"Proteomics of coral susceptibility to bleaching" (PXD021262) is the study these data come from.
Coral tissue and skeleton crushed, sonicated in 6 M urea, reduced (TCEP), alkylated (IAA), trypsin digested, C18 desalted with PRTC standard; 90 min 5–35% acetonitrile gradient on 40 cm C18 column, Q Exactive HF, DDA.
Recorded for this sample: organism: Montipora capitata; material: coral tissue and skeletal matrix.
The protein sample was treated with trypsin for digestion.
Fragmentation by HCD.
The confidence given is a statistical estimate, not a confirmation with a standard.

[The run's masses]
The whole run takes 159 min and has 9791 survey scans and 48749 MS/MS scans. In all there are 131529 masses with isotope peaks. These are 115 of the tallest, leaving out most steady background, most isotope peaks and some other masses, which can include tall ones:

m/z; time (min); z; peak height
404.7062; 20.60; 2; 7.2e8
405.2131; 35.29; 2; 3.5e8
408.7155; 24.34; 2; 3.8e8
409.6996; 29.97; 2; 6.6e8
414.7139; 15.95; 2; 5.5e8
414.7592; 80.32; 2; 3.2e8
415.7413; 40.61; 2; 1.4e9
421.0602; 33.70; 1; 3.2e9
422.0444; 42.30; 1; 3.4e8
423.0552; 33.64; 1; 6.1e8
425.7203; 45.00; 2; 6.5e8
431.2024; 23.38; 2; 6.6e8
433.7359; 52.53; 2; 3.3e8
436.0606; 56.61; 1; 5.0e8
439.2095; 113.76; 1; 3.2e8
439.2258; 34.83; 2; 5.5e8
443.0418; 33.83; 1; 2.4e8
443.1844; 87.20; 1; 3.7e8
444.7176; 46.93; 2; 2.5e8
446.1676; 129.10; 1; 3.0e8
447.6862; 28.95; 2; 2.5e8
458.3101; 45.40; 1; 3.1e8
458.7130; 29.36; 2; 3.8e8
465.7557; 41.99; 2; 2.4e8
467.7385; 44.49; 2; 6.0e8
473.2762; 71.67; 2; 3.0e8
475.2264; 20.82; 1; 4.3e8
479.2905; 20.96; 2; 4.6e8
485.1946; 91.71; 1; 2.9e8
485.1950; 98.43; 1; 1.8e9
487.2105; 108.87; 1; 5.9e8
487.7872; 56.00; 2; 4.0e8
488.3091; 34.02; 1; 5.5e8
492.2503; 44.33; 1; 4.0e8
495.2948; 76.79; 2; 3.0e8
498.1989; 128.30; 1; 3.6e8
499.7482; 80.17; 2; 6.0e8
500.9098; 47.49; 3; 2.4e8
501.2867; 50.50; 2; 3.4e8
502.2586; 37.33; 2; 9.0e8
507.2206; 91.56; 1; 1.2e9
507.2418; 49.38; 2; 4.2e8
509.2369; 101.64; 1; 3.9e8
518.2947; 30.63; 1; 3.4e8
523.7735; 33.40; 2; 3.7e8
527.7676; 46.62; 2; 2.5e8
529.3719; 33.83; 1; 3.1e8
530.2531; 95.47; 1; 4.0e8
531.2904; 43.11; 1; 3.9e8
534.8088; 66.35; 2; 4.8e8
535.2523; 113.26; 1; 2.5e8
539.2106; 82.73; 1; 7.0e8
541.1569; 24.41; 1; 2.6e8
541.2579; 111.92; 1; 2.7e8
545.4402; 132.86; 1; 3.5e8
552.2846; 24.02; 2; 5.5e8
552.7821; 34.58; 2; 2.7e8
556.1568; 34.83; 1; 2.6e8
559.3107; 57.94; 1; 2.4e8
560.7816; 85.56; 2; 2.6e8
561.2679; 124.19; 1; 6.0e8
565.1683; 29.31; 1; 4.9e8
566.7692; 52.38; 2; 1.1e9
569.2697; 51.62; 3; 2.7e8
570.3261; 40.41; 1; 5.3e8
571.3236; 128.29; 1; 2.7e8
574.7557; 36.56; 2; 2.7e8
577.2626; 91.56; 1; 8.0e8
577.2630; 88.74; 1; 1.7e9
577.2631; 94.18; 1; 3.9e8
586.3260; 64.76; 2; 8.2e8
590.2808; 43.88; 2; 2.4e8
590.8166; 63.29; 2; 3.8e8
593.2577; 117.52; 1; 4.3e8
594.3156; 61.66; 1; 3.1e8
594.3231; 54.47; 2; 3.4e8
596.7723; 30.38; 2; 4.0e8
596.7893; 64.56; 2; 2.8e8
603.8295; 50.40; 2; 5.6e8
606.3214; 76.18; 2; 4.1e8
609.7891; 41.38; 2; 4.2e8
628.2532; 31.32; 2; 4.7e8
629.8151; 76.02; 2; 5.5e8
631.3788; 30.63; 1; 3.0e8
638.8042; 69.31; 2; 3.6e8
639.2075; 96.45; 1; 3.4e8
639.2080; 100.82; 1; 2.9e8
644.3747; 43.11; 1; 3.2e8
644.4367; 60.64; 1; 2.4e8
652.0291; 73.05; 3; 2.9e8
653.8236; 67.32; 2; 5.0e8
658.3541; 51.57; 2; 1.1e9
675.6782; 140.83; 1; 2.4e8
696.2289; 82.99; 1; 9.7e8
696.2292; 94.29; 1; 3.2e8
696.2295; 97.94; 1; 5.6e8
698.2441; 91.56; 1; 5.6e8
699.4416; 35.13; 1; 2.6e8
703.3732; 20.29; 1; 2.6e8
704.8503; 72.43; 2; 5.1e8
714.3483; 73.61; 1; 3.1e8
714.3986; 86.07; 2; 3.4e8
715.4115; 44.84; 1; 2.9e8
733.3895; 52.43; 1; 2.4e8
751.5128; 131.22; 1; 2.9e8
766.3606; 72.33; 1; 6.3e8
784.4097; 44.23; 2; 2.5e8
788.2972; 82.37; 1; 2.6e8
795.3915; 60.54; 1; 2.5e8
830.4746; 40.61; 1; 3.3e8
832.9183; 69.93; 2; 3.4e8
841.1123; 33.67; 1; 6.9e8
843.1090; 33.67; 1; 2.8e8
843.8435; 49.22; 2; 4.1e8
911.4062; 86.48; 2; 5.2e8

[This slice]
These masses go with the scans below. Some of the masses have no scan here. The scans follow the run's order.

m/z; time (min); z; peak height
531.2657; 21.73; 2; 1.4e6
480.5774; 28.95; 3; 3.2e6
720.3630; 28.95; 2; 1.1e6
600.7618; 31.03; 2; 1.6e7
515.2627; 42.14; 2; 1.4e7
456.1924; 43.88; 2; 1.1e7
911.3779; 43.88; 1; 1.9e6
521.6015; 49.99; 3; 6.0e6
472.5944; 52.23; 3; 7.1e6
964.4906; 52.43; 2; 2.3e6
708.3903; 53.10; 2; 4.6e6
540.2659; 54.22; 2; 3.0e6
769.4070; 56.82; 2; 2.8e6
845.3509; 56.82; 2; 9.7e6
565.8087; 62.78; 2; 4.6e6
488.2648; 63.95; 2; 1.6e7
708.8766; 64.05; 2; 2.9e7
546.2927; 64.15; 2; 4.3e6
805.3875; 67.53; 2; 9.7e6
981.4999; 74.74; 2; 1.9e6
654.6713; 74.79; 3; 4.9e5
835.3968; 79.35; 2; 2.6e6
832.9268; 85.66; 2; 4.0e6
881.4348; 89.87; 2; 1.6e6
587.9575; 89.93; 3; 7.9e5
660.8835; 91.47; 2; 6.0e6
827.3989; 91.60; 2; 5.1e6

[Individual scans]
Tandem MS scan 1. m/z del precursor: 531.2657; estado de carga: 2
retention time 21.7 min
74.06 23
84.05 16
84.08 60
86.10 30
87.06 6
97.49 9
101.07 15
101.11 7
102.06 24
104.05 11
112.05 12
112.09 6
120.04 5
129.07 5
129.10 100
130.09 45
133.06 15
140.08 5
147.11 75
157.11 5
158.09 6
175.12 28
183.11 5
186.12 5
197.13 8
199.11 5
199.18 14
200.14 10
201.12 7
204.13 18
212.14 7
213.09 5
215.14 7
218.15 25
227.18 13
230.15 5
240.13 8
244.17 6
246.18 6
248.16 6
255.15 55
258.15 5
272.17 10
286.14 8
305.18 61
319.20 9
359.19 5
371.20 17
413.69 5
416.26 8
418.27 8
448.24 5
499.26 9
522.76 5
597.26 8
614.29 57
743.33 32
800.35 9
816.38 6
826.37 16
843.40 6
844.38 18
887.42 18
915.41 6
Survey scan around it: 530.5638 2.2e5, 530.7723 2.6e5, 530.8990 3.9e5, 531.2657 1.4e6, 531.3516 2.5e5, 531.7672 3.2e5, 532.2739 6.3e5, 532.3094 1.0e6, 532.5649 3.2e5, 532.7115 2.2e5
Peak assignments: {"y1-H2O": 129.10, "y1": 147.11, "imm. K-NH3": 84.08, "b6": 614.29, "y1-NH3": 130.09, "b7": 743.33, "y2": 218.15, "imm. E": 102.06, "imm. T": 74.06, "a9": 887.42, "b8": 844.38, "b3": 371.20, "b8-H2O": 826.37, "imm. E-H2O": 84.05, "y2-H2O": 200.14, "y3": 319.20, "b5": 499.26, "int(VDA)": 286.14, "b6-NH3": 597.26, "imm. K": 101.11, "y2-NH3": 201.12, "a8": 816.38, "imm. R-NH3": 112.09, "b9": 915.41, "y4": 448.24, "b8-H2O 2+": 413.69}
Suggested sequence: RVDAGDETAK
Estimated probability: 0.99

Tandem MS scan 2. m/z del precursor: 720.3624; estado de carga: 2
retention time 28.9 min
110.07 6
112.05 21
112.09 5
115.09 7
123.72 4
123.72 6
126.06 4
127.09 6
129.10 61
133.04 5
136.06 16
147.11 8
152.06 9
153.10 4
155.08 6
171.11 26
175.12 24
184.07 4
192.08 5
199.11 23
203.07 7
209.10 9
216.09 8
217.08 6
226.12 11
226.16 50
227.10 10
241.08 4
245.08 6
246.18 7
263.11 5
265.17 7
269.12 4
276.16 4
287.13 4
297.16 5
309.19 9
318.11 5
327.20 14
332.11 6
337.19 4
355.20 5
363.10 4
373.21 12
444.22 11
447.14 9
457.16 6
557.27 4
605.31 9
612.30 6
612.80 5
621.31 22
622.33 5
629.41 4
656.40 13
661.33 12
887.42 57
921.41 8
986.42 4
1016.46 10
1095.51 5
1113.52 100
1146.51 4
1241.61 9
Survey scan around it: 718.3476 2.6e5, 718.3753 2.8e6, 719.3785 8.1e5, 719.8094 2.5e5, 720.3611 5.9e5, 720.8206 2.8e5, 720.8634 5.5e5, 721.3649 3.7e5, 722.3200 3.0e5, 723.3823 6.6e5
Peak assignments: {"y10": 1113.52, "y8": 887.42, "int(PK)": 226.16, "a2": 171.11, "y1": 175.12, "b2": 199.11, "y11 2+": 621.31, "b3": 327.20, "y6": 661.33, "y8 2+": 444.22, "int(PE)": 227.10, "y9": 1016.46, "b3-H2O": 309.19, "y11": 1241.61, "y11-H2O 2+": 612.30, "int(ES)": 217.08, "imm. R-NH3": 112.09, "int(KPE)": 355.20, "y11-NH3 2+": 612.80, "y10-H2O": 1095.51, "y10 2+": 557.27, "int(KPE-H2O)": 337.19}
Suggested sequence: TPKPEPESNTPSR
Estimated probability: 0.99

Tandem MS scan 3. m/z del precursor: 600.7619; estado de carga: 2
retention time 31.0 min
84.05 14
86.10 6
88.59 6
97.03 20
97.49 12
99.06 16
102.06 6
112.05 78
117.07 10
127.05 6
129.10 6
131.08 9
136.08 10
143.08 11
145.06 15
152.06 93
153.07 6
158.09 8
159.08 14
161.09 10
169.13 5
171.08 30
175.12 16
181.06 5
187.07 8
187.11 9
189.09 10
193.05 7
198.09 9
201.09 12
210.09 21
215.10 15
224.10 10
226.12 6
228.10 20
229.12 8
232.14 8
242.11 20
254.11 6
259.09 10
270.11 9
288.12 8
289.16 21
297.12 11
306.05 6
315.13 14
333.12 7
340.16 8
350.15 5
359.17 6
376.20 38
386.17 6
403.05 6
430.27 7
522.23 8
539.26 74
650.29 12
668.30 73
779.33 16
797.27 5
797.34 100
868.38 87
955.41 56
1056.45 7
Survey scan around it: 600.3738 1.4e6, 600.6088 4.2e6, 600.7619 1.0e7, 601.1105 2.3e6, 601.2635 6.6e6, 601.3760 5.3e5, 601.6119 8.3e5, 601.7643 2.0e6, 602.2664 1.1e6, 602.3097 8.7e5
Peak assignments: {"y7": 797.34, "y8": 868.38, "y5": 539.26, "y6": 668.30, "y9": 955.41, "y4": 376.20, "int(ST-H2O)": 171.08, "y3": 289.16, "b3-H2O": 228.10, "y7-H2O": 779.33, "y1": 175.12, "b2": 145.06, "imm. E-H2O": 84.05, "int(SA)": 159.08, "b4-H2O": 315.13, "y6-H2O": 650.29, "int(AE)": 201.09, "a2": 117.07, "int(ST)": 189.09, "imm. Y": 136.08, "int(ST-CO)": 161.09, "int(EE)": 259.09, "int(SA-CO)": 131.08, "int(SAE-H2O)": 270.11, "y1-NH3": 158.09, "int(SAE)": 288.12, "y2": 232.14, "y5-NH3": 522.23, "y10": 1056.45, "imm. E": 102.06, "b2-H2O": 127.05, "b5-H2O": 386.17, "y4-NH3": 359.17}
Suggested sequence: GSTSAEEYSGGR
Estimated probability: 0.99

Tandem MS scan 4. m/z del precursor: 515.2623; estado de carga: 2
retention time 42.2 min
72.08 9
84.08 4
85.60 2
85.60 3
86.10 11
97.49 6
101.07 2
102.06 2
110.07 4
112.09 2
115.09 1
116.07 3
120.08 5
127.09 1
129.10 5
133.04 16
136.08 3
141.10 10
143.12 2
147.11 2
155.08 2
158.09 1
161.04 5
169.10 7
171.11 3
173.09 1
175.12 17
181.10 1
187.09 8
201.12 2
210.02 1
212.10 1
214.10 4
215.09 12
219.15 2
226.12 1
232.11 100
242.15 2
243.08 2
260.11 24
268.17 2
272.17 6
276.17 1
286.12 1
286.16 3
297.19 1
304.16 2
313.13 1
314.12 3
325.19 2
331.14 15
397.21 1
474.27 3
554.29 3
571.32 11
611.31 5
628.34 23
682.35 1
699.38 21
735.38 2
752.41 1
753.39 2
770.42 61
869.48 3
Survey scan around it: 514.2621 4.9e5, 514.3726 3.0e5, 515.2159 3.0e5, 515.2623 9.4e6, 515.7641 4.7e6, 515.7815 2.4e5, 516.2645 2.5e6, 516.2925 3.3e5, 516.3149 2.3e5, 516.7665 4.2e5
Peak assignments: {"a2": 232.11, "y8": 770.42, "b2": 260.11, "y6": 628.34, "y7": 699.38, "y1": 175.12, "a1": 133.04, "b3": 331.14, "y5": 571.32, "imm. L/I": 86.10, "imm. V": 72.08, "y6-NH3": 611.31, "y5-NH3": 554.29, "y9": 869.48, "y5 2+": 286.16, "y4": 474.27, "int(VA)": 171.11, "int(GP)": 155.08, "y2": 304.16, "y8-NH3": 753.39, "imm. E": 102.06, "int(VAA)": 242.15, "imm. R-NH3": 112.09, "int(GPGL)": 325.19, "int(VA-CO)": 143.12, "int(PGL)": 268.17, "b3-H2O": 313.13, "y7-NH3": 682.35, "y8-H2O": 752.41, "int(GP-CO)": 127.09, "int(PGLE)": 397.21, "int(AGP)": 226.12, "int(GPG)": 212.10, "y1-NH3": 158.09}
Suggested sequence: C[Carbamidomethyl]VAAGPGLER
Estimated probability: 0.99

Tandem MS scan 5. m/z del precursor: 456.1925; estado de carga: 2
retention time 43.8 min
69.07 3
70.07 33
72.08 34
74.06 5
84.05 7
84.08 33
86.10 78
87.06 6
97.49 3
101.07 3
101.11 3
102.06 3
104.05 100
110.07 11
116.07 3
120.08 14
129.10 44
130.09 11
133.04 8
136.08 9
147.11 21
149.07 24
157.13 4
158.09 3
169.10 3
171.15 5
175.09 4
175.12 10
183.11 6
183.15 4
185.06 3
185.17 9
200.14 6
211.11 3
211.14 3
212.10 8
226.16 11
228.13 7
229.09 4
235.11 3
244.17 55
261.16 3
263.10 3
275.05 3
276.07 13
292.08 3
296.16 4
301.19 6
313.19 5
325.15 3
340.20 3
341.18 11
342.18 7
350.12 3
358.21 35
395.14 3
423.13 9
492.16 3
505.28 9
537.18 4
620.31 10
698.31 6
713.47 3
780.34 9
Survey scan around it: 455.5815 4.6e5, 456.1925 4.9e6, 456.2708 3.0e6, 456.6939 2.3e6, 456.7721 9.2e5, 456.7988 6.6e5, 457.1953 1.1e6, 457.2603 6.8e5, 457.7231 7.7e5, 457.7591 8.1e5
Peak assignments: {"imm. M": 104.05, "y2": 244.17, "y1-H2O": 129.10, "y3": 358.21, "imm. K-NH3": 84.08, "imm. P": 70.07, "y1": 147.11, "imm. F": 120.08, "int(C[Carbamidomethyl]D)": 276.07, "y3-NH3": 341.18, "y2-H2O": 226.16, "y1-NH3": 130.09, "y5": 620.31, "y6": 780.34, "y4": 505.28, "int(C[Carbamidomethyl]DF)": 423.13, "imm. C(cam)": 133.04, "int(NP)": 212.10, "imm. N": 87.06, "int(C[Carbamidomethyl]DFN)": 537.18, "int(DF)": 263.10, "int(DF-CO)": 235.11, "b2": 292.08, "imm. K": 101.11, "y3-H2O": 340.20}
Suggested sequence: MC[Carbamidomethyl]DFNPK
Estimated probability: 0.99

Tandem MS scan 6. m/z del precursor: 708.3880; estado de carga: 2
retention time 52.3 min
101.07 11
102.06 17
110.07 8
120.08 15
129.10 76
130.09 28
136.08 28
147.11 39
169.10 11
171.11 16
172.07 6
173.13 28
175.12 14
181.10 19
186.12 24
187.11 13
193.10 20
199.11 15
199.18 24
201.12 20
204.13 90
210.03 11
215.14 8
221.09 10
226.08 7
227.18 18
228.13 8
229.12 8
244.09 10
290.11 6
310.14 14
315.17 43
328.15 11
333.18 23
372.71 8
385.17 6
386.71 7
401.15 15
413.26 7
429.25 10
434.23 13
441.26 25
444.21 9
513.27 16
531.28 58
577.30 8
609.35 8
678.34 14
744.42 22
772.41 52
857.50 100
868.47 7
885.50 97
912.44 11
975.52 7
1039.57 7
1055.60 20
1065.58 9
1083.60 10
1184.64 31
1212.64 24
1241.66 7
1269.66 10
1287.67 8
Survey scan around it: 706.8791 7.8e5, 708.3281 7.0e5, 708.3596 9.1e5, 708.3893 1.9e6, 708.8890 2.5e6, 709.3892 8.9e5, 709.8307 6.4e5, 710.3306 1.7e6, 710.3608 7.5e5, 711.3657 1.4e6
Peak assignments: {"a8": 857.50, "b8": 885.50, "y2": 204.13, "y1-H2O": 129.10, "y5": 531.28, "b7": 772.41, "y3-H2O": 315.17, "y1": 147.11, "a11": 1184.64, "y1-NH3": 130.09, "imm. Y": 136.08, "b4": 441.26, "b11": 1212.64, "y2-H2O": 186.12, "y3": 333.18, "a7": 744.42, "a10": 1055.60, "int(PT-H2O)": 181.10, "imm. E": 102.06, "y5-H2O": 513.27, "b2": 171.11, "int(PT)": 199.11, "int(PTE-H2O)": 310.14, "y2-NH3": 187.11, "y4": 434.23, "int(PA)": 169.10, "int(PTE)": 328.15, "b12": 1269.66, "b10": 1083.60, "b10-H2O": 1065.58, "b6": 609.35, "y9": 975.52, "a12": 1241.66, "b7 2+": 386.71, "b8-NH3": 868.47, "a4": 413.26, "int(PTEG)": 385.17, "int(GN)": 172.07}
Suggested sequence: LGNRPAYLPTEGK
Estimated probability: 0.99

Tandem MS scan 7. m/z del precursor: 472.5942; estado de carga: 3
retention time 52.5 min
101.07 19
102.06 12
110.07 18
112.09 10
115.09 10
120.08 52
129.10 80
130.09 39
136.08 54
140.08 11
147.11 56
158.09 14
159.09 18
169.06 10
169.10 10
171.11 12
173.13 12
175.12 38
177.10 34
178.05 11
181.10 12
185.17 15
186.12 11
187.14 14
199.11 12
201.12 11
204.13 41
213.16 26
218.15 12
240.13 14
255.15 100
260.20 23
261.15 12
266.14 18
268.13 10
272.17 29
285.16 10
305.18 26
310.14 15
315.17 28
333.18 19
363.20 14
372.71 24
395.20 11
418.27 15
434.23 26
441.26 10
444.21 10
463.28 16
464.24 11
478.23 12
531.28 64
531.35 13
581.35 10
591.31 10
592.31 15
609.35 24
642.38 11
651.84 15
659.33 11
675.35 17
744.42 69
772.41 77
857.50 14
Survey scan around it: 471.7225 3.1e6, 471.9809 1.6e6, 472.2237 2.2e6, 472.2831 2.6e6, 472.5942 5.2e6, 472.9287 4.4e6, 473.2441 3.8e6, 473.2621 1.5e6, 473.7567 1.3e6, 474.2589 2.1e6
Same neutral mass as scan 6, at another charge and at about the same time. Shared peaks include scan 6's b4, b6, b7, y1, y2, y3, y4 and y5.
Peak assignments: {"y1-H2O": 129.10, "b7": 772.41, "a7": 744.42, "y5": 531.28, "y1": 147.11, "imm. Y": 136.08, "y2": 204.13, "y1-NH3": 130.09, "y3-H2O": 315.17, "y4": 434.23, "b6": 609.35, "y3": 333.18, "y5 2+": 266.14, "y12 2+": 651.84, "b5-NH3 2+": 261.15, "b2": 171.11, "imm. E": 102.06, "y2-H2O": 186.12, "a6": 581.35, "b3": 285.16, "b4": 441.26, "b3-NH3": 268.13, "imm. R-NH3": 112.09}
Suggested sequence: LGNRPAYLPTEGK
Estimated probability: 0.99

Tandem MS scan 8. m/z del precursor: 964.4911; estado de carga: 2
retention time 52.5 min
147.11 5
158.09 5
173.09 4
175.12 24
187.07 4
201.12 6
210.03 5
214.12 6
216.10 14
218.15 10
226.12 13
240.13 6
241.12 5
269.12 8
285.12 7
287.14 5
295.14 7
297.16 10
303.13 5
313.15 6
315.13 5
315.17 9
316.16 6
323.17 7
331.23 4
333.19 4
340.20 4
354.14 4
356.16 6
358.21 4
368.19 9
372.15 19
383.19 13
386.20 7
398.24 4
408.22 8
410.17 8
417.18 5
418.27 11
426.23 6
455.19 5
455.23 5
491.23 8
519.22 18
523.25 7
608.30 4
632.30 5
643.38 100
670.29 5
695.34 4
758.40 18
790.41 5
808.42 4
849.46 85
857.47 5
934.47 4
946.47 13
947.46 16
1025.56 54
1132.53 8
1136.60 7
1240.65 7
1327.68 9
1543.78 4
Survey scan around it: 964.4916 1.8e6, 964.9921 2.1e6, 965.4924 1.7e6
Peak assignments: {"y6": 643.38, "y10": 1025.56, "y7": 758.40, "int(PAVD)": 383.19, "y4": 418.27, "y2": 218.15, "int(QPA)": 297.16, "int(GVSA)": 315.17, "y13": 1327.68, "y12": 1240.65, "y11-NH3": 1136.60, "int(QSS-H2O)": 285.12, "int(SQP-H2O)": 295.14, "int(SQP)": 313.15, "b3": 214.12, "int(PQSI)": 426.23, "y2-NH3": 201.12, "y1": 147.11, "b6-H2O": 455.23, "int(QSS)": 303.13, "y8": 857.47, "int(PAVDPQ)": 608.30, "y3": 331.23}
Suggested sequence: GGVSATQSSQPAVDPQSIAK
Estimated probability: 0.99

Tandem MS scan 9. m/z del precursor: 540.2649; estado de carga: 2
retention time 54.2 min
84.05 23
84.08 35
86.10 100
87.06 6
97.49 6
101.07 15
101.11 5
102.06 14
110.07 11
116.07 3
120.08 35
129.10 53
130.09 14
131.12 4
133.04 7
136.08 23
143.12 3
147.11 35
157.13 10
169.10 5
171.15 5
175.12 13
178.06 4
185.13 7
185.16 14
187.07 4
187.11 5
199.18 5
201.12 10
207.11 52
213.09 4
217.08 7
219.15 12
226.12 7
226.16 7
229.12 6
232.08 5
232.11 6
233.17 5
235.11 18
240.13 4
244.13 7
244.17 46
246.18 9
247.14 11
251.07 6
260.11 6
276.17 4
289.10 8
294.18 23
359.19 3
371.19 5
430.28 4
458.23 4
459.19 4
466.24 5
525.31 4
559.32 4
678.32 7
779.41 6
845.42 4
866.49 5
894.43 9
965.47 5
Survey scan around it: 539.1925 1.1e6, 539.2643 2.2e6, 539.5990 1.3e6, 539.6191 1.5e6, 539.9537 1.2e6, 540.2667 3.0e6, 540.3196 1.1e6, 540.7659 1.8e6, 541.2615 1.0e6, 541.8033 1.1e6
Peak assignments: {"y1-H2O": 129.10, "a2": 207.11, "y2": 244.17, "imm. F": 120.08, "imm. K-NH3": 84.08, "y1": 147.11, "b2": 235.11, "y1-NH3": 130.09, "imm. C(cam)": 133.04, "y2-H2O": 226.16, "imm. K": 101.11, "int(VGVD)": 371.19, "y8": 845.42, "y3": 359.19}
Suggested sequence: SFAC[Carbamidomethyl]VGVDPK
Estimated probability: 0.90

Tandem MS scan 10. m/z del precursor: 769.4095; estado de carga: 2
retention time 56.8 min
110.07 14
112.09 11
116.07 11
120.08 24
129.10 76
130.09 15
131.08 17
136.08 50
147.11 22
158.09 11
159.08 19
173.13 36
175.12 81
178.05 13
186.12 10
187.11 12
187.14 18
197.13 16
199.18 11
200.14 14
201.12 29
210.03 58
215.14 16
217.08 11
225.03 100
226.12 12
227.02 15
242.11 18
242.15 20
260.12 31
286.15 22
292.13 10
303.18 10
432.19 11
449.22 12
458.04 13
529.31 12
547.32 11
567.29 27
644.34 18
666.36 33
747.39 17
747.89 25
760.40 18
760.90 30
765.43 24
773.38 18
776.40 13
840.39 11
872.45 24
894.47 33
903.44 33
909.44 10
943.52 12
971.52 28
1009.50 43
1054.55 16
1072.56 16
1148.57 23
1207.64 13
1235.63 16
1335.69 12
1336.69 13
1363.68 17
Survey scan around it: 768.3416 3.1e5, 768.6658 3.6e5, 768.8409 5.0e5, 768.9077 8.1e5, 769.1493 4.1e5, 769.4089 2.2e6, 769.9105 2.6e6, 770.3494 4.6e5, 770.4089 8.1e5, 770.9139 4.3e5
Peak assignments: none made
Suggested sequence: unidentified

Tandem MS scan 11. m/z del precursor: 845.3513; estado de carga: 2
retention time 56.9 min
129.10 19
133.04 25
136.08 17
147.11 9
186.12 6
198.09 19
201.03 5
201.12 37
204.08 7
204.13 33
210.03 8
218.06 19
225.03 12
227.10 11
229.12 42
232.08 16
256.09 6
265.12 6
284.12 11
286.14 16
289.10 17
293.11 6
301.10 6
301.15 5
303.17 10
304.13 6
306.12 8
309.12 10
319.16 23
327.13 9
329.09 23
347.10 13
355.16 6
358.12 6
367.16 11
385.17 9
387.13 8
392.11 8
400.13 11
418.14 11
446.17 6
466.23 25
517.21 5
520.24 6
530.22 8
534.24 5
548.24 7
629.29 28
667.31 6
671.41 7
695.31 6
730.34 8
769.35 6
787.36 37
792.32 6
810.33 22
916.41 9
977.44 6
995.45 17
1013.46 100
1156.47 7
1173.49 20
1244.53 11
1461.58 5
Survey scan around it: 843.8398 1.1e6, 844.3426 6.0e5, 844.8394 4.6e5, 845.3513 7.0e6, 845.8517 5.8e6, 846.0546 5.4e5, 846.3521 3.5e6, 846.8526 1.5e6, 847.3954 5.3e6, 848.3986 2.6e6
Peak assignments: {"y9": 1013.46, "b2": 229.12, "a2": 201.12, "y7": 787.36, "y2": 204.13, "y5": 629.29, "imm. C(cam)": 133.04, "y4": 466.23, "y3": 319.16, "int(EGC[Carbamidomethyl]-H2O)": 329.09, "y10": 1173.49, "y1-H2O": 129.10, "int(GC[Carbamidomethyl])": 218.06, "int(GC[Carbamidomethyl]A)": 289.10, "imm. Y": 136.08, "y9-H2O": 995.45, "int(C[Carbamidomethyl]A)": 232.08, "b3": 286.14, "int(EGC[Carbamidomethyl])": 347.10, "int(PE)": 227.10, "y11": 1244.53, "int(PEG)": 284.12, "int(EGC[Carbamidomethyl]A)": 418.14, "int(PEGT)": 385.17, "y8": 916.41, "y1": 147.11, "y6": 730.34, "int(C[Carbamidomethyl]AC[Carbamidomethyl])": 392.11, "int(C[Carbamidomethyl]PE)": 387.13, "int(PEGTY)": 548.24, "y10-NH3": 1156.47, "int(C[Carbamidomethyl]A-CO)": 204.08, "int(TY)": 265.12, "y2-H2O": 186.12, "int(PEGTYF)": 695.31, "y7-H2O": 769.35, "b4": 446.17, "y3-H2O": 301.15, "b5": 517.21, "y13": 1461.58}
Suggested sequence: VEGC[Carbamidomethyl]AC[Carbamidomethyl]PEGTYFDGK
Estimated probability: 0.99

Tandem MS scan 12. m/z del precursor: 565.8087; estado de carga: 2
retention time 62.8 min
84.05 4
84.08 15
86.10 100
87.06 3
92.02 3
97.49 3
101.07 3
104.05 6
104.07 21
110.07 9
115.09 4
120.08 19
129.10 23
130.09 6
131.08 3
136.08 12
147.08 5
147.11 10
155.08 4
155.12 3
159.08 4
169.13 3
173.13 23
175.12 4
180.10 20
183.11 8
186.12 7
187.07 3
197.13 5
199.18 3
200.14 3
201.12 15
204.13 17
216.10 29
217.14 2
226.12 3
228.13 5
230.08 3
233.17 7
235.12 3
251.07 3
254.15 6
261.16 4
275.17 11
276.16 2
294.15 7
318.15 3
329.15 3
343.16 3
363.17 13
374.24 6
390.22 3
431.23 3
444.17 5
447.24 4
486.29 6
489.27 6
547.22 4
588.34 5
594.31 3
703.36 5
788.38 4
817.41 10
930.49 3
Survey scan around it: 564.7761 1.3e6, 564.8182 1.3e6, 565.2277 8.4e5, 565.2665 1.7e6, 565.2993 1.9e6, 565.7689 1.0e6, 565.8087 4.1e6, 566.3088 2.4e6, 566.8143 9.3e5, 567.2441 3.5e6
Peak assignments: {"imm. L/I": 86.10, "y1-H2O": 129.10, "a2": 173.13, "y2": 204.13, "imm. K-NH3": 84.08, "b2": 201.12, "y3": 275.17, "y8": 817.41, "y1": 147.11, "b2-H2O": 183.11, "y2-H2O": 186.12, "y5": 489.27, "y4": 374.24, "y1-NH3": 130.09, "int(IN)": 228.13, "int(NDVD)": 444.17, "y7": 703.36, "y6": 588.34, "int(ND)": 230.08, "int(IND)": 343.16, "y9": 930.49, "int(NDV)": 329.15, "int(IN-CO)": 200.14, "imm. N": 87.06}
Suggested sequence: LSINDVDVAGK
Estimated probability: 0.99

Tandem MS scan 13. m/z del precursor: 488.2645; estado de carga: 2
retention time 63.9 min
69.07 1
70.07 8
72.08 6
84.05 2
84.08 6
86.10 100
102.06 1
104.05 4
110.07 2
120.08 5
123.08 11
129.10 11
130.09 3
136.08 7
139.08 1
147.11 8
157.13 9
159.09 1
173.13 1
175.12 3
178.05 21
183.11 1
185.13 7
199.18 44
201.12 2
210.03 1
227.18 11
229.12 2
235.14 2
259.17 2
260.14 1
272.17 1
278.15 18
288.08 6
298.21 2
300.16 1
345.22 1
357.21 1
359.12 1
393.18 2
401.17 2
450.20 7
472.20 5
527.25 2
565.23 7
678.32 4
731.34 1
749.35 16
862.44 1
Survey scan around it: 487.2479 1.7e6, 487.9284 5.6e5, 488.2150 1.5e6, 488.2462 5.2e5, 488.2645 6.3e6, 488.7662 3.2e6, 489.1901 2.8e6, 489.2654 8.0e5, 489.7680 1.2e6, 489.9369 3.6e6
Peak assignments: {"imm. L/I": 86.10, "a2": 199.18, "y2": 278.15, "y7": 749.35, "y1-H2O": 129.10, "b2": 227.18, "int(LA-CO)": 157.13, "y1": 147.11, "y4": 450.20, "int(LA)": 185.13, "y5": 565.23, "imm. K-NH3": 84.08, "int(DGD)": 288.08, "y6": 678.32, "imm. M": 104.05, "y1-NH3": 130.09, "int(LDGD)": 401.17, "int(LD)": 229.12, "b3": 298.21, "int(LD-CO)": 201.12, "y3": 393.18, "int(ALD)": 300.16, "y7-H2O": 731.34, "y2-H2O": 260.14, "y8": 862.44}
Suggested sequence: LLALDGDMK
Estimated probability: 0.99

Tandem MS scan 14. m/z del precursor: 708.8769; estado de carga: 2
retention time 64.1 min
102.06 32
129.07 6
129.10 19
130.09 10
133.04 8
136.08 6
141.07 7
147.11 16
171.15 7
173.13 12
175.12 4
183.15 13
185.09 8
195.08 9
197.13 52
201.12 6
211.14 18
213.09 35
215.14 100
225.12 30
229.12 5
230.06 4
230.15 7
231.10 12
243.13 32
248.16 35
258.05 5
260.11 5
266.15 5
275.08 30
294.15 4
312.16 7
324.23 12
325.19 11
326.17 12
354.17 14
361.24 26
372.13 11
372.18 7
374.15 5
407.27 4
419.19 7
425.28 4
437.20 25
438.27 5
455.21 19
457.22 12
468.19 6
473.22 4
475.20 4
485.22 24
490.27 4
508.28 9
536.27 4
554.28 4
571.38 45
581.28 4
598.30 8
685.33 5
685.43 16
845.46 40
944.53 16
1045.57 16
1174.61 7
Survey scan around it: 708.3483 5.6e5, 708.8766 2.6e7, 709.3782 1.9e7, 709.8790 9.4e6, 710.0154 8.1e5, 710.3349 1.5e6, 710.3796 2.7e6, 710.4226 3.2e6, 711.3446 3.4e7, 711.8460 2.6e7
Peak assignments: {"a2": 215.14, "y5": 571.38, "y7": 845.46, "y2": 248.16, "a1": 102.06, "b2": 243.13, "b2-H2O": 225.12, "int(C[Carbamidomethyl]N)": 275.08, "y3": 361.24, "int(IC[Carbamidomethyl]NP)": 485.22, "y1-H2O": 129.10, "int(PI)": 211.14, "y9": 1045.57, "y6": 685.43, "y1": 147.11, "b3-H2O": 354.17, "int(PI-CO)": 183.15, "int(SI-CO)": 173.13, "int(PII)": 324.23, "int(NPI)": 325.19, "int(C[Carbamidomethyl]NP)": 372.13, "y1-NH3": 130.09, "imm. C(cam)": 133.04, "b3": 372.18, "y2-H2O": 230.15, "y10": 1174.61, "int(SI)": 201.12, "int(NPII)": 438.27, "int(SIC[Carbamidomethyl]N)": 475.20, "int(PIIT)": 425.28, "b5-H2O": 554.28}
Suggested sequence: ELESIC[Carbamidomethyl]NPIITK
Estimated probability: 0.99

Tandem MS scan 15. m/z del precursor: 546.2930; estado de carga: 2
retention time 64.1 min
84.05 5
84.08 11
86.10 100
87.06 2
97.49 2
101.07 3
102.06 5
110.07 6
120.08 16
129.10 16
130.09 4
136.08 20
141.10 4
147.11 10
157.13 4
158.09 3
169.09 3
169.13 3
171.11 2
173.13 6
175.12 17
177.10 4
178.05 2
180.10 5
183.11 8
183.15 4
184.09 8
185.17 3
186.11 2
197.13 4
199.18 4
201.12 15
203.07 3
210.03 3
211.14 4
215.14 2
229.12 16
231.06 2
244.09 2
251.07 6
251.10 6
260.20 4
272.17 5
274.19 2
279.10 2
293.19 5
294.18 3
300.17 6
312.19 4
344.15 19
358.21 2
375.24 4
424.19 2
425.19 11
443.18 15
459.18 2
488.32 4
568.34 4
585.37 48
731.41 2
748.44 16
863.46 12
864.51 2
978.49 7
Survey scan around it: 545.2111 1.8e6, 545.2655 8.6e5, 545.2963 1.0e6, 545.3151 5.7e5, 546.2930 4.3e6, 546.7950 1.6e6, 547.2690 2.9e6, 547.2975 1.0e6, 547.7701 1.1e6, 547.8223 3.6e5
Peak assignments: {"imm. L/I": 86.10, "y5": 585.37, "imm. Y": 136.08, "b3": 344.15, "y1": 175.12, "b2": 229.12, "y6": 748.44, "a2": 201.12, "y7": 863.46, "y8": 978.49, "int(DY-CO)": 251.10, "y5 2+": 293.19, "y3": 375.24, "int(PL)": 211.14, "y5-NH3": 568.34, "y4": 488.32, "int(PL-CO)": 183.15, "int(LT-H2O)": 197.13, "int(PLT)": 312.19, "int(PLT-H2O)": 294.18, "int(DD-CO)": 203.07, "y1-NH3": 158.09, "int(LT)": 215.14, "y2": 274.19, "y3-NH3": 358.21, "int(DD)": 231.06, "y6-NH3": 731.41, "int(DY)": 279.10}
Suggested sequence: LDDYPLTVR
Estimated probability: 0.99

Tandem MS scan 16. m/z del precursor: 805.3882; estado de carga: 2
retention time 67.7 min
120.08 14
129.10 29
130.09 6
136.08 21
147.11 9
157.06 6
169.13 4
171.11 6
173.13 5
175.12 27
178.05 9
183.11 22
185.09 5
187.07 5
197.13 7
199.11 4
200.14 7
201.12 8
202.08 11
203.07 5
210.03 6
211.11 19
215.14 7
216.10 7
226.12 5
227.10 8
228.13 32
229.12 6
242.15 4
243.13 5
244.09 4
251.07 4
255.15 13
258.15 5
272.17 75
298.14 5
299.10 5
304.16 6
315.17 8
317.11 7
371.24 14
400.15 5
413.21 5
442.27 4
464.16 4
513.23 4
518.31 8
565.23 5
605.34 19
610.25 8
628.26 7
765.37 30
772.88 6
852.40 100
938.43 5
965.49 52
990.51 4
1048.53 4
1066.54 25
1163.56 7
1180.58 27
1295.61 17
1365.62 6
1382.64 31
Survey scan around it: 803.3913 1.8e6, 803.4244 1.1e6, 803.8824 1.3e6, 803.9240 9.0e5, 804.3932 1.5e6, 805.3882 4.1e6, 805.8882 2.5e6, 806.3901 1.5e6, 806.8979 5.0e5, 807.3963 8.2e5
Peak assignments: none made
Suggested sequence: unidentified

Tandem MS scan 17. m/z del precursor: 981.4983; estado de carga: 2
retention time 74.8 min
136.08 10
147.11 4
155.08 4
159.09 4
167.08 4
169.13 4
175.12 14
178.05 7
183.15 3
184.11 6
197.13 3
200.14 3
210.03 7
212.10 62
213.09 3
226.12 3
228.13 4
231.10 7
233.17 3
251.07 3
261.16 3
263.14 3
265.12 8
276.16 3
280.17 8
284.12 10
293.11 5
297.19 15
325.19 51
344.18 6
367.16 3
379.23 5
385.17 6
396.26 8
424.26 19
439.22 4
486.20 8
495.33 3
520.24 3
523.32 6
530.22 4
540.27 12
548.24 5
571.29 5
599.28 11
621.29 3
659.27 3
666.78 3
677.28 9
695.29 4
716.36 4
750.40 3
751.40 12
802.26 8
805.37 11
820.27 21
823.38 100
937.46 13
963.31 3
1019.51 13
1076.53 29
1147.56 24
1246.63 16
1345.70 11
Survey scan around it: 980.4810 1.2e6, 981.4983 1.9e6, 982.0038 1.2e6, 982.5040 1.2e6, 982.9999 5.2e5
Peak assignments: {"y7": 823.38, "int(PN)": 212.10, "int(PNI)": 325.19, "y10": 1076.53, "y11": 1147.56, "int(PNIV)": 424.26, "y12": 1246.63, "y9": 1019.51, "y4": 540.27, "y7-H2O": 805.37, "b5-H2O": 599.28, "y13": 1345.70, "int(PGE)": 284.12, "imm. Y": 136.08, "int(PGETYE)": 677.28, "b4-H2O": 486.20, "a2": 265.12, "int(ET)": 231.10, "int(PNIVV)": 523.32, "int(PN-CO)": 184.11, "int(PGET)": 385.17, "b2": 293.11, "int(PGETY)": 548.24, "int(PV-CO)": 169.13, "y3": 439.22, "int(GP)": 155.08, "int(NI)": 228.13, "y1": 147.11, "b6": 716.36, "int(NI-CO)": 200.14, "int(PV)": 197.13, "int(ET-H2O)": 213.09, "int(AGP)": 226.12, "y2": 276.16}
Suggested sequence: EYPNIVVAGPVPGETYEK
Estimated probability: 0.99

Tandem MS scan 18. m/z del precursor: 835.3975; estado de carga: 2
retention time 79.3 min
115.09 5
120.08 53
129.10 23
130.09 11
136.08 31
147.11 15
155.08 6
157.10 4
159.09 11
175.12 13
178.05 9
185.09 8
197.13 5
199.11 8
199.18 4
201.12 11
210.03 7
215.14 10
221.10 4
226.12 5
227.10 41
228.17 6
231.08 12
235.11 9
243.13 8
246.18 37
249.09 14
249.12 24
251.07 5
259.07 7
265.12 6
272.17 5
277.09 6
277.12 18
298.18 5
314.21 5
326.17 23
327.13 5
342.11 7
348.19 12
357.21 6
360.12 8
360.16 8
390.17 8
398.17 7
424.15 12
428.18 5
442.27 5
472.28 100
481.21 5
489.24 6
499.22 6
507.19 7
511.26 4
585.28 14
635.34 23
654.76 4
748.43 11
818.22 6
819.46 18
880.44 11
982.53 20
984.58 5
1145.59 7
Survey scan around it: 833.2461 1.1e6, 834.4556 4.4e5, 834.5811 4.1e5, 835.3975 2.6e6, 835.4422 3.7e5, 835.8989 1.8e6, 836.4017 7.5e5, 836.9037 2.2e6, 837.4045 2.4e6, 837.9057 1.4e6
Peak assignments: {"y4": 472.28, "imm. F": 120.08, "int(PE)": 227.10, "y2": 246.18, "imm. Y": 136.08, "a2": 249.12, "int(PEV)": 326.17, "y1-H2O": 129.10, "y5": 635.34, "y8": 982.53, "b2": 277.12, "y7": 819.46, "y1": 147.11, "int(M[Oxidation]T)": 249.09, "b3": 424.15, "int(YAL)": 348.19, "int(M[Oxidation]T-H2O)": 231.08, "y1-NH3": 130.09, "y6": 748.43, "int(YA)": 235.11, "int(PE-CO)": 199.11, "b3-CH4SO": 360.16, "int(YPE)": 390.17, "int(EM[Oxidation]-H2O)": 259.07, "b4-H2O": 507.19, "int(YYA)": 398.17, "y9": 1145.59, "y2-H2O": 228.17, "int(YPEV)": 489.24, "y3-H2O": 357.21, "int(TYYA)": 499.22, "int(EM[Oxidation])": 277.09, "int(TY)": 265.12, "int(YY)": 327.13, "int(TYY)": 428.18, "int(M[Oxidation]T-CO)": 221.10, "int(YYAL)": 511.26}
Suggested sequence: FEM[Oxidation]TYYALYPEVK
Estimated probability: 0.99

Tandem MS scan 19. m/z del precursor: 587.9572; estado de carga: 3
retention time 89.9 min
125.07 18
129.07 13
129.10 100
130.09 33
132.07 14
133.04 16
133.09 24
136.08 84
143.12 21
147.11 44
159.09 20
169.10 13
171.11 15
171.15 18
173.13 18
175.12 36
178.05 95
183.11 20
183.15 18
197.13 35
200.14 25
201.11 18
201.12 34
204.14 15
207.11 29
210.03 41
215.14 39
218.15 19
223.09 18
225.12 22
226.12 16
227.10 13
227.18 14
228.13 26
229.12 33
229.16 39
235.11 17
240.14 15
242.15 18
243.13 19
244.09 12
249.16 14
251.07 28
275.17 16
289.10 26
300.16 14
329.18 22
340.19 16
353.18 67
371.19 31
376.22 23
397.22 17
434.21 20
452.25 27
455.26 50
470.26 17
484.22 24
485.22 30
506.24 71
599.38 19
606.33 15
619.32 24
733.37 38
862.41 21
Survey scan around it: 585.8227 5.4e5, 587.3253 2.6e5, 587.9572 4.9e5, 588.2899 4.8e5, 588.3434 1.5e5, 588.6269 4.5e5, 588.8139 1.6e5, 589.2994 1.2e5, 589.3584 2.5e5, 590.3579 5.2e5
Peak assignments: {"y1-H2O": 129.10, "y4": 506.24, "b3-H2O": 353.18, "y1": 147.11, "a2": 215.14, "y6": 733.37, "y2-NH3": 201.12, "y1-NH3": 130.09, "b3": 371.19, "b4-H2O": 452.25, "y2-H2O": 200.14, "y5": 619.32, "y3-NH3": 329.18, "b2-H2O": 225.12, "y7": 862.41, "y2": 218.15, "b2": 243.13, "b4": 470.26, "imm. C(cam)": 133.04, "int(VEA)": 300.16}
Suggested sequence: ELQVVEAMENIC[Carbamidomethyl]QAK
Estimated probability: 0.99

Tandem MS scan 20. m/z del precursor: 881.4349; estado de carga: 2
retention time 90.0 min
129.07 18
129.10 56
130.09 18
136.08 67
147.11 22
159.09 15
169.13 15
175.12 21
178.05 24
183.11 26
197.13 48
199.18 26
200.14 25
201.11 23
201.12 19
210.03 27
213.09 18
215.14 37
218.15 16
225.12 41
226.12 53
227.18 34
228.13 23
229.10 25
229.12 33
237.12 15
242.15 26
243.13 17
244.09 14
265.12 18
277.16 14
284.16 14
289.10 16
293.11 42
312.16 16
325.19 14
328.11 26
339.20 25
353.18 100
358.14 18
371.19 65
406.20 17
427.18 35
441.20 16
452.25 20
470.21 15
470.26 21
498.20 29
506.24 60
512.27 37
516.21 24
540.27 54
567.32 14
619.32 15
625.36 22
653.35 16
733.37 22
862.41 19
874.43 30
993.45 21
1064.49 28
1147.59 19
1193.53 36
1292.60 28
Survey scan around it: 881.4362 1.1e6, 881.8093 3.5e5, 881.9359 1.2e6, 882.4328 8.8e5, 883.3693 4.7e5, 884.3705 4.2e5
Same neutral mass as scan 19, in a different charge state and at about the same time. The peaks in common include scan 19's b3, b4, y1, y2, y4, y5, y6 and y7.
Peak assignments: {"b3-H2O": 353.18, "b3": 371.19, "y4": 506.24, "y1-H2O": 129.10, "b2-H2O": 225.12, "a2": 215.14, "y10": 1193.53, "y9": 1064.49, "y11": 1292.60, "y2-H2O": 200.14, "y6": 733.37, "y1": 147.11, "y8": 993.45, "b4": 470.26, "b4-H2O": 452.25, "y7": 862.41, "y2-NH3": 201.12, "y1-NH3": 130.09, "b2": 243.13, "y2": 218.15, "y5": 619.32}
Suggested sequence: ELQVVEAMENIC[Carbamidomethyl]QAK
Estimated probability: 0.99

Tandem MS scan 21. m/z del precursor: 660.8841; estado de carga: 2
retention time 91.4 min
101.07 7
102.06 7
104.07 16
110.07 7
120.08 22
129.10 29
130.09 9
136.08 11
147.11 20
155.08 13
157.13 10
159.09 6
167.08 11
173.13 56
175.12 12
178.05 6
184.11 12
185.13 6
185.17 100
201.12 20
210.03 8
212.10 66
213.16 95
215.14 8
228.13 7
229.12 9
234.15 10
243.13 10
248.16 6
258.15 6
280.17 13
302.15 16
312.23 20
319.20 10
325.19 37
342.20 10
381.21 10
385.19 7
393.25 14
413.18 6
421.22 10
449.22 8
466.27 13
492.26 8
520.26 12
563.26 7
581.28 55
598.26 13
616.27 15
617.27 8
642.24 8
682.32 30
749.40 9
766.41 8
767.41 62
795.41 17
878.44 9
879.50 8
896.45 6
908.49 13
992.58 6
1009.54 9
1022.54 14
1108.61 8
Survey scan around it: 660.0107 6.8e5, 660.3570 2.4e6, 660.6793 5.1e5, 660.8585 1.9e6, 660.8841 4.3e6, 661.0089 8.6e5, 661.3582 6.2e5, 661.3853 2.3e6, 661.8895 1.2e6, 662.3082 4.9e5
Peak assignments: {"a2": 185.17, "b2": 213.16, "y7": 767.41, "y1-H2O": 129.10, "imm. F": 120.08, "b3": 312.23, "y1": 147.11, "int(PGF)": 302.15, "y4": 466.27, "int(PGFFA)": 520.26, "int(VLE)": 342.20, "y3": 319.20, "y8-H2O": 878.44, "y1-NH3": 130.09, "y7-H2O": 749.40, "y9": 1009.54, "y10": 1108.61, "int(PGFF)": 449.22, "imm. E": 102.06, "y2": 248.16, "y8": 896.45}
Suggested sequence: VIVLEPGFFATK
Estimated probability: 0.99

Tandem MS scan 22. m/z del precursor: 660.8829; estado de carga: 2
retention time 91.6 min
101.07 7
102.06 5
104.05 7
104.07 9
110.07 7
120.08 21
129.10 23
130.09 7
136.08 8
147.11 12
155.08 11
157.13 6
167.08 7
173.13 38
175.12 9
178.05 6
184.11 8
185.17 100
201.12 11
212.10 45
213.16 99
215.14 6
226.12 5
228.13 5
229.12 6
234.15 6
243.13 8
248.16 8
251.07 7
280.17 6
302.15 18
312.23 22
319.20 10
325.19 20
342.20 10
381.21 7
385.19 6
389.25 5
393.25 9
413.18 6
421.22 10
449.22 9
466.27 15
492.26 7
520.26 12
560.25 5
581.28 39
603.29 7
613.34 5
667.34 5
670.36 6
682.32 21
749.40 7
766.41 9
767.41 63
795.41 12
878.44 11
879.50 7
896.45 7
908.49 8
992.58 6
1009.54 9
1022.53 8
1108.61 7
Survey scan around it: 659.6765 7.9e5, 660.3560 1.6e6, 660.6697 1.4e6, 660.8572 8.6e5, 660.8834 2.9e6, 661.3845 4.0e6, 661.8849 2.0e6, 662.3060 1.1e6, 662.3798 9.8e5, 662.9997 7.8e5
Same precursor as scan 21 and at about the same time. The peaks in common include that scan's y1, y2, y3, y4, y7, y8, y9 and y10.
Peak assignments: {"a2": 185.17, "b2": 213.16, "y7": 767.41, "y1-H2O": 129.10, "b3": 312.23, "imm. F": 120.08, "int(PGF)": 302.15, "y4": 466.27, "y1": 147.11, "int(PGFFA)": 520.26, "int(PG)": 155.08, "y8-H2O": 878.44, "int(VLE)": 342.20, "y3": 319.20, "int(PGFF)": 449.22, "y9": 1009.54, "int(LE)": 243.13, "y2": 248.16, "y8": 896.45, "y10": 1108.61, "y1-NH3": 130.09, "y7-H2O": 749.40, "int(LE-CO)": 215.14, "y6": 670.36, "y5": 613.34, "imm. E": 102.06}
Suggested sequence: VIVLEPGFFATK
Estimated probability: 0.99

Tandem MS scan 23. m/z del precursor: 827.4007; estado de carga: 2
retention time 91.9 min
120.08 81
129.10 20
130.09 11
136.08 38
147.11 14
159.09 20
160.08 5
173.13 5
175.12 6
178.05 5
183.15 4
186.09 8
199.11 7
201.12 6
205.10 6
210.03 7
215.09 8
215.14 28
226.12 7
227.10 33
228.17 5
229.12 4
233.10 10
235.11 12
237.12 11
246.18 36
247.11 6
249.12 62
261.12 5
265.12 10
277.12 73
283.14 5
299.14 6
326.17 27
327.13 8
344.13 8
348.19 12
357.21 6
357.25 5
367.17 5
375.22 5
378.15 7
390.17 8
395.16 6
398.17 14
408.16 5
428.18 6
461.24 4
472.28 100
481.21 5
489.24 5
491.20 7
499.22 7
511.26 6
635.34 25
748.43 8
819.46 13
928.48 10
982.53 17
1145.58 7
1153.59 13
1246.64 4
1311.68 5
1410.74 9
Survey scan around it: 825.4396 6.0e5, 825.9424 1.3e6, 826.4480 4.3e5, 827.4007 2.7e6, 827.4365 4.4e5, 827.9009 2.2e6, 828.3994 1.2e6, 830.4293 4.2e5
Against scan 18, this peptide measures about 15.99 Da lighter. The peaks in common include scan 18's y1, y2, y4, y5, y6, y7, y8 and y9. Moved by the same mass: that scan's b3 to 408.16.
Peak assignments: {"y4": 472.28, "imm. F": 120.08, "b2": 277.12, "a2": 249.12, "imm. Y": 136.08, "y2": 246.18, "int(PE)": 227.10, "int(PEV)": 326.17, "y5": 635.34, "y1-H2O": 129.10, "y8": 982.53, "int(YYA)": 398.17, "y1": 147.11, "y7": 819.46, "int(YA)": 235.11, "int(YAL)": 348.19, "int(TY-CO)": 237.12, "y1-NH3": 130.09, "int(MT)": 233.10, "int(TY)": 265.12, "y6": 748.43, "int(YY)": 327.13, "int(MT-H2O)": 215.09, "int(YPE)": 390.17, "b4-H2O": 491.20, "y9": 1145.58, "int(PE-CO)": 199.11, "int(TYYA)": 499.22, "int(YY-CO)": 299.14, "y3-H2O": 357.21, "int(EV-CO)": 201.12, "int(YYAL)": 511.26, "int(MT-CO)": 205.10, "int(TYY)": 428.18, "int(TY-H2O)": 247.11, "y2-H2O": 228.17, "b3": 408.16, "int(YP)": 261.12, "y3": 375.22, "int(YPEV)": 489.24, "int(EV)": 229.12, "y10": 1246.64}
Suggested sequence: FEMTYYALYPEVK
Estimated probability: 0.99

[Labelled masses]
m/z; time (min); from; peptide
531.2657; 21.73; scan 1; RVDAGDETAK
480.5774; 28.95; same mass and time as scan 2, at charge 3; TPKPEPESNTPSR
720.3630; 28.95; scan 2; TPKPEPESNTPSR
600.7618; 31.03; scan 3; GSTSAEEYSGGR
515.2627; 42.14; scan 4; C[Carbamidomethyl]VAAGPGLER
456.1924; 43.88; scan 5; MC[Carbamidomethyl]DFNPK
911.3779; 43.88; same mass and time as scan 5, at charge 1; MC[Carbamidomethyl]DFNPK
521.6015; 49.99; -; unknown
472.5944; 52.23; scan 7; LGNRPAYLPTEGK
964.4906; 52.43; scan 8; GGVSATQSSQPAVDPQSIAK
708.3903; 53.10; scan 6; LGNRPAYLPTEGK
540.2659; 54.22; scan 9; SFAC[Carbamidomethyl]VGVDPK
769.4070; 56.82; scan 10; unknown
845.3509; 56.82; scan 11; VEGC[Carbamidomethyl]AC[Carbamidomethyl]PEGTYFDGK
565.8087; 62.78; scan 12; LSINDVDVAGK
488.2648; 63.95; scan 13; LLALDGDMK
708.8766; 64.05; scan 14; ELESIC[Carbamidomethyl]NPIITK
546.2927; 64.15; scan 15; LDDYPLTVR
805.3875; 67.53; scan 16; unknown
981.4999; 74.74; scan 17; EYPNIVVAGPVPGETYEK
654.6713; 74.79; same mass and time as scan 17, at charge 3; EYPNIVVAGPVPGETYEK
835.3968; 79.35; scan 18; FEM[Oxidation]TYYALYPEVK
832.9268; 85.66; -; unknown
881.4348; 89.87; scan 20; ELQVVEAMENIC[Carbamidomethyl]QAK
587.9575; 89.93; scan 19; ELQVVEAMENIC[Carbamidomethyl]QAK
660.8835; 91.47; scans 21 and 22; VIVLEPGFFATK
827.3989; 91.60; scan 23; FEMTYYALYPEVK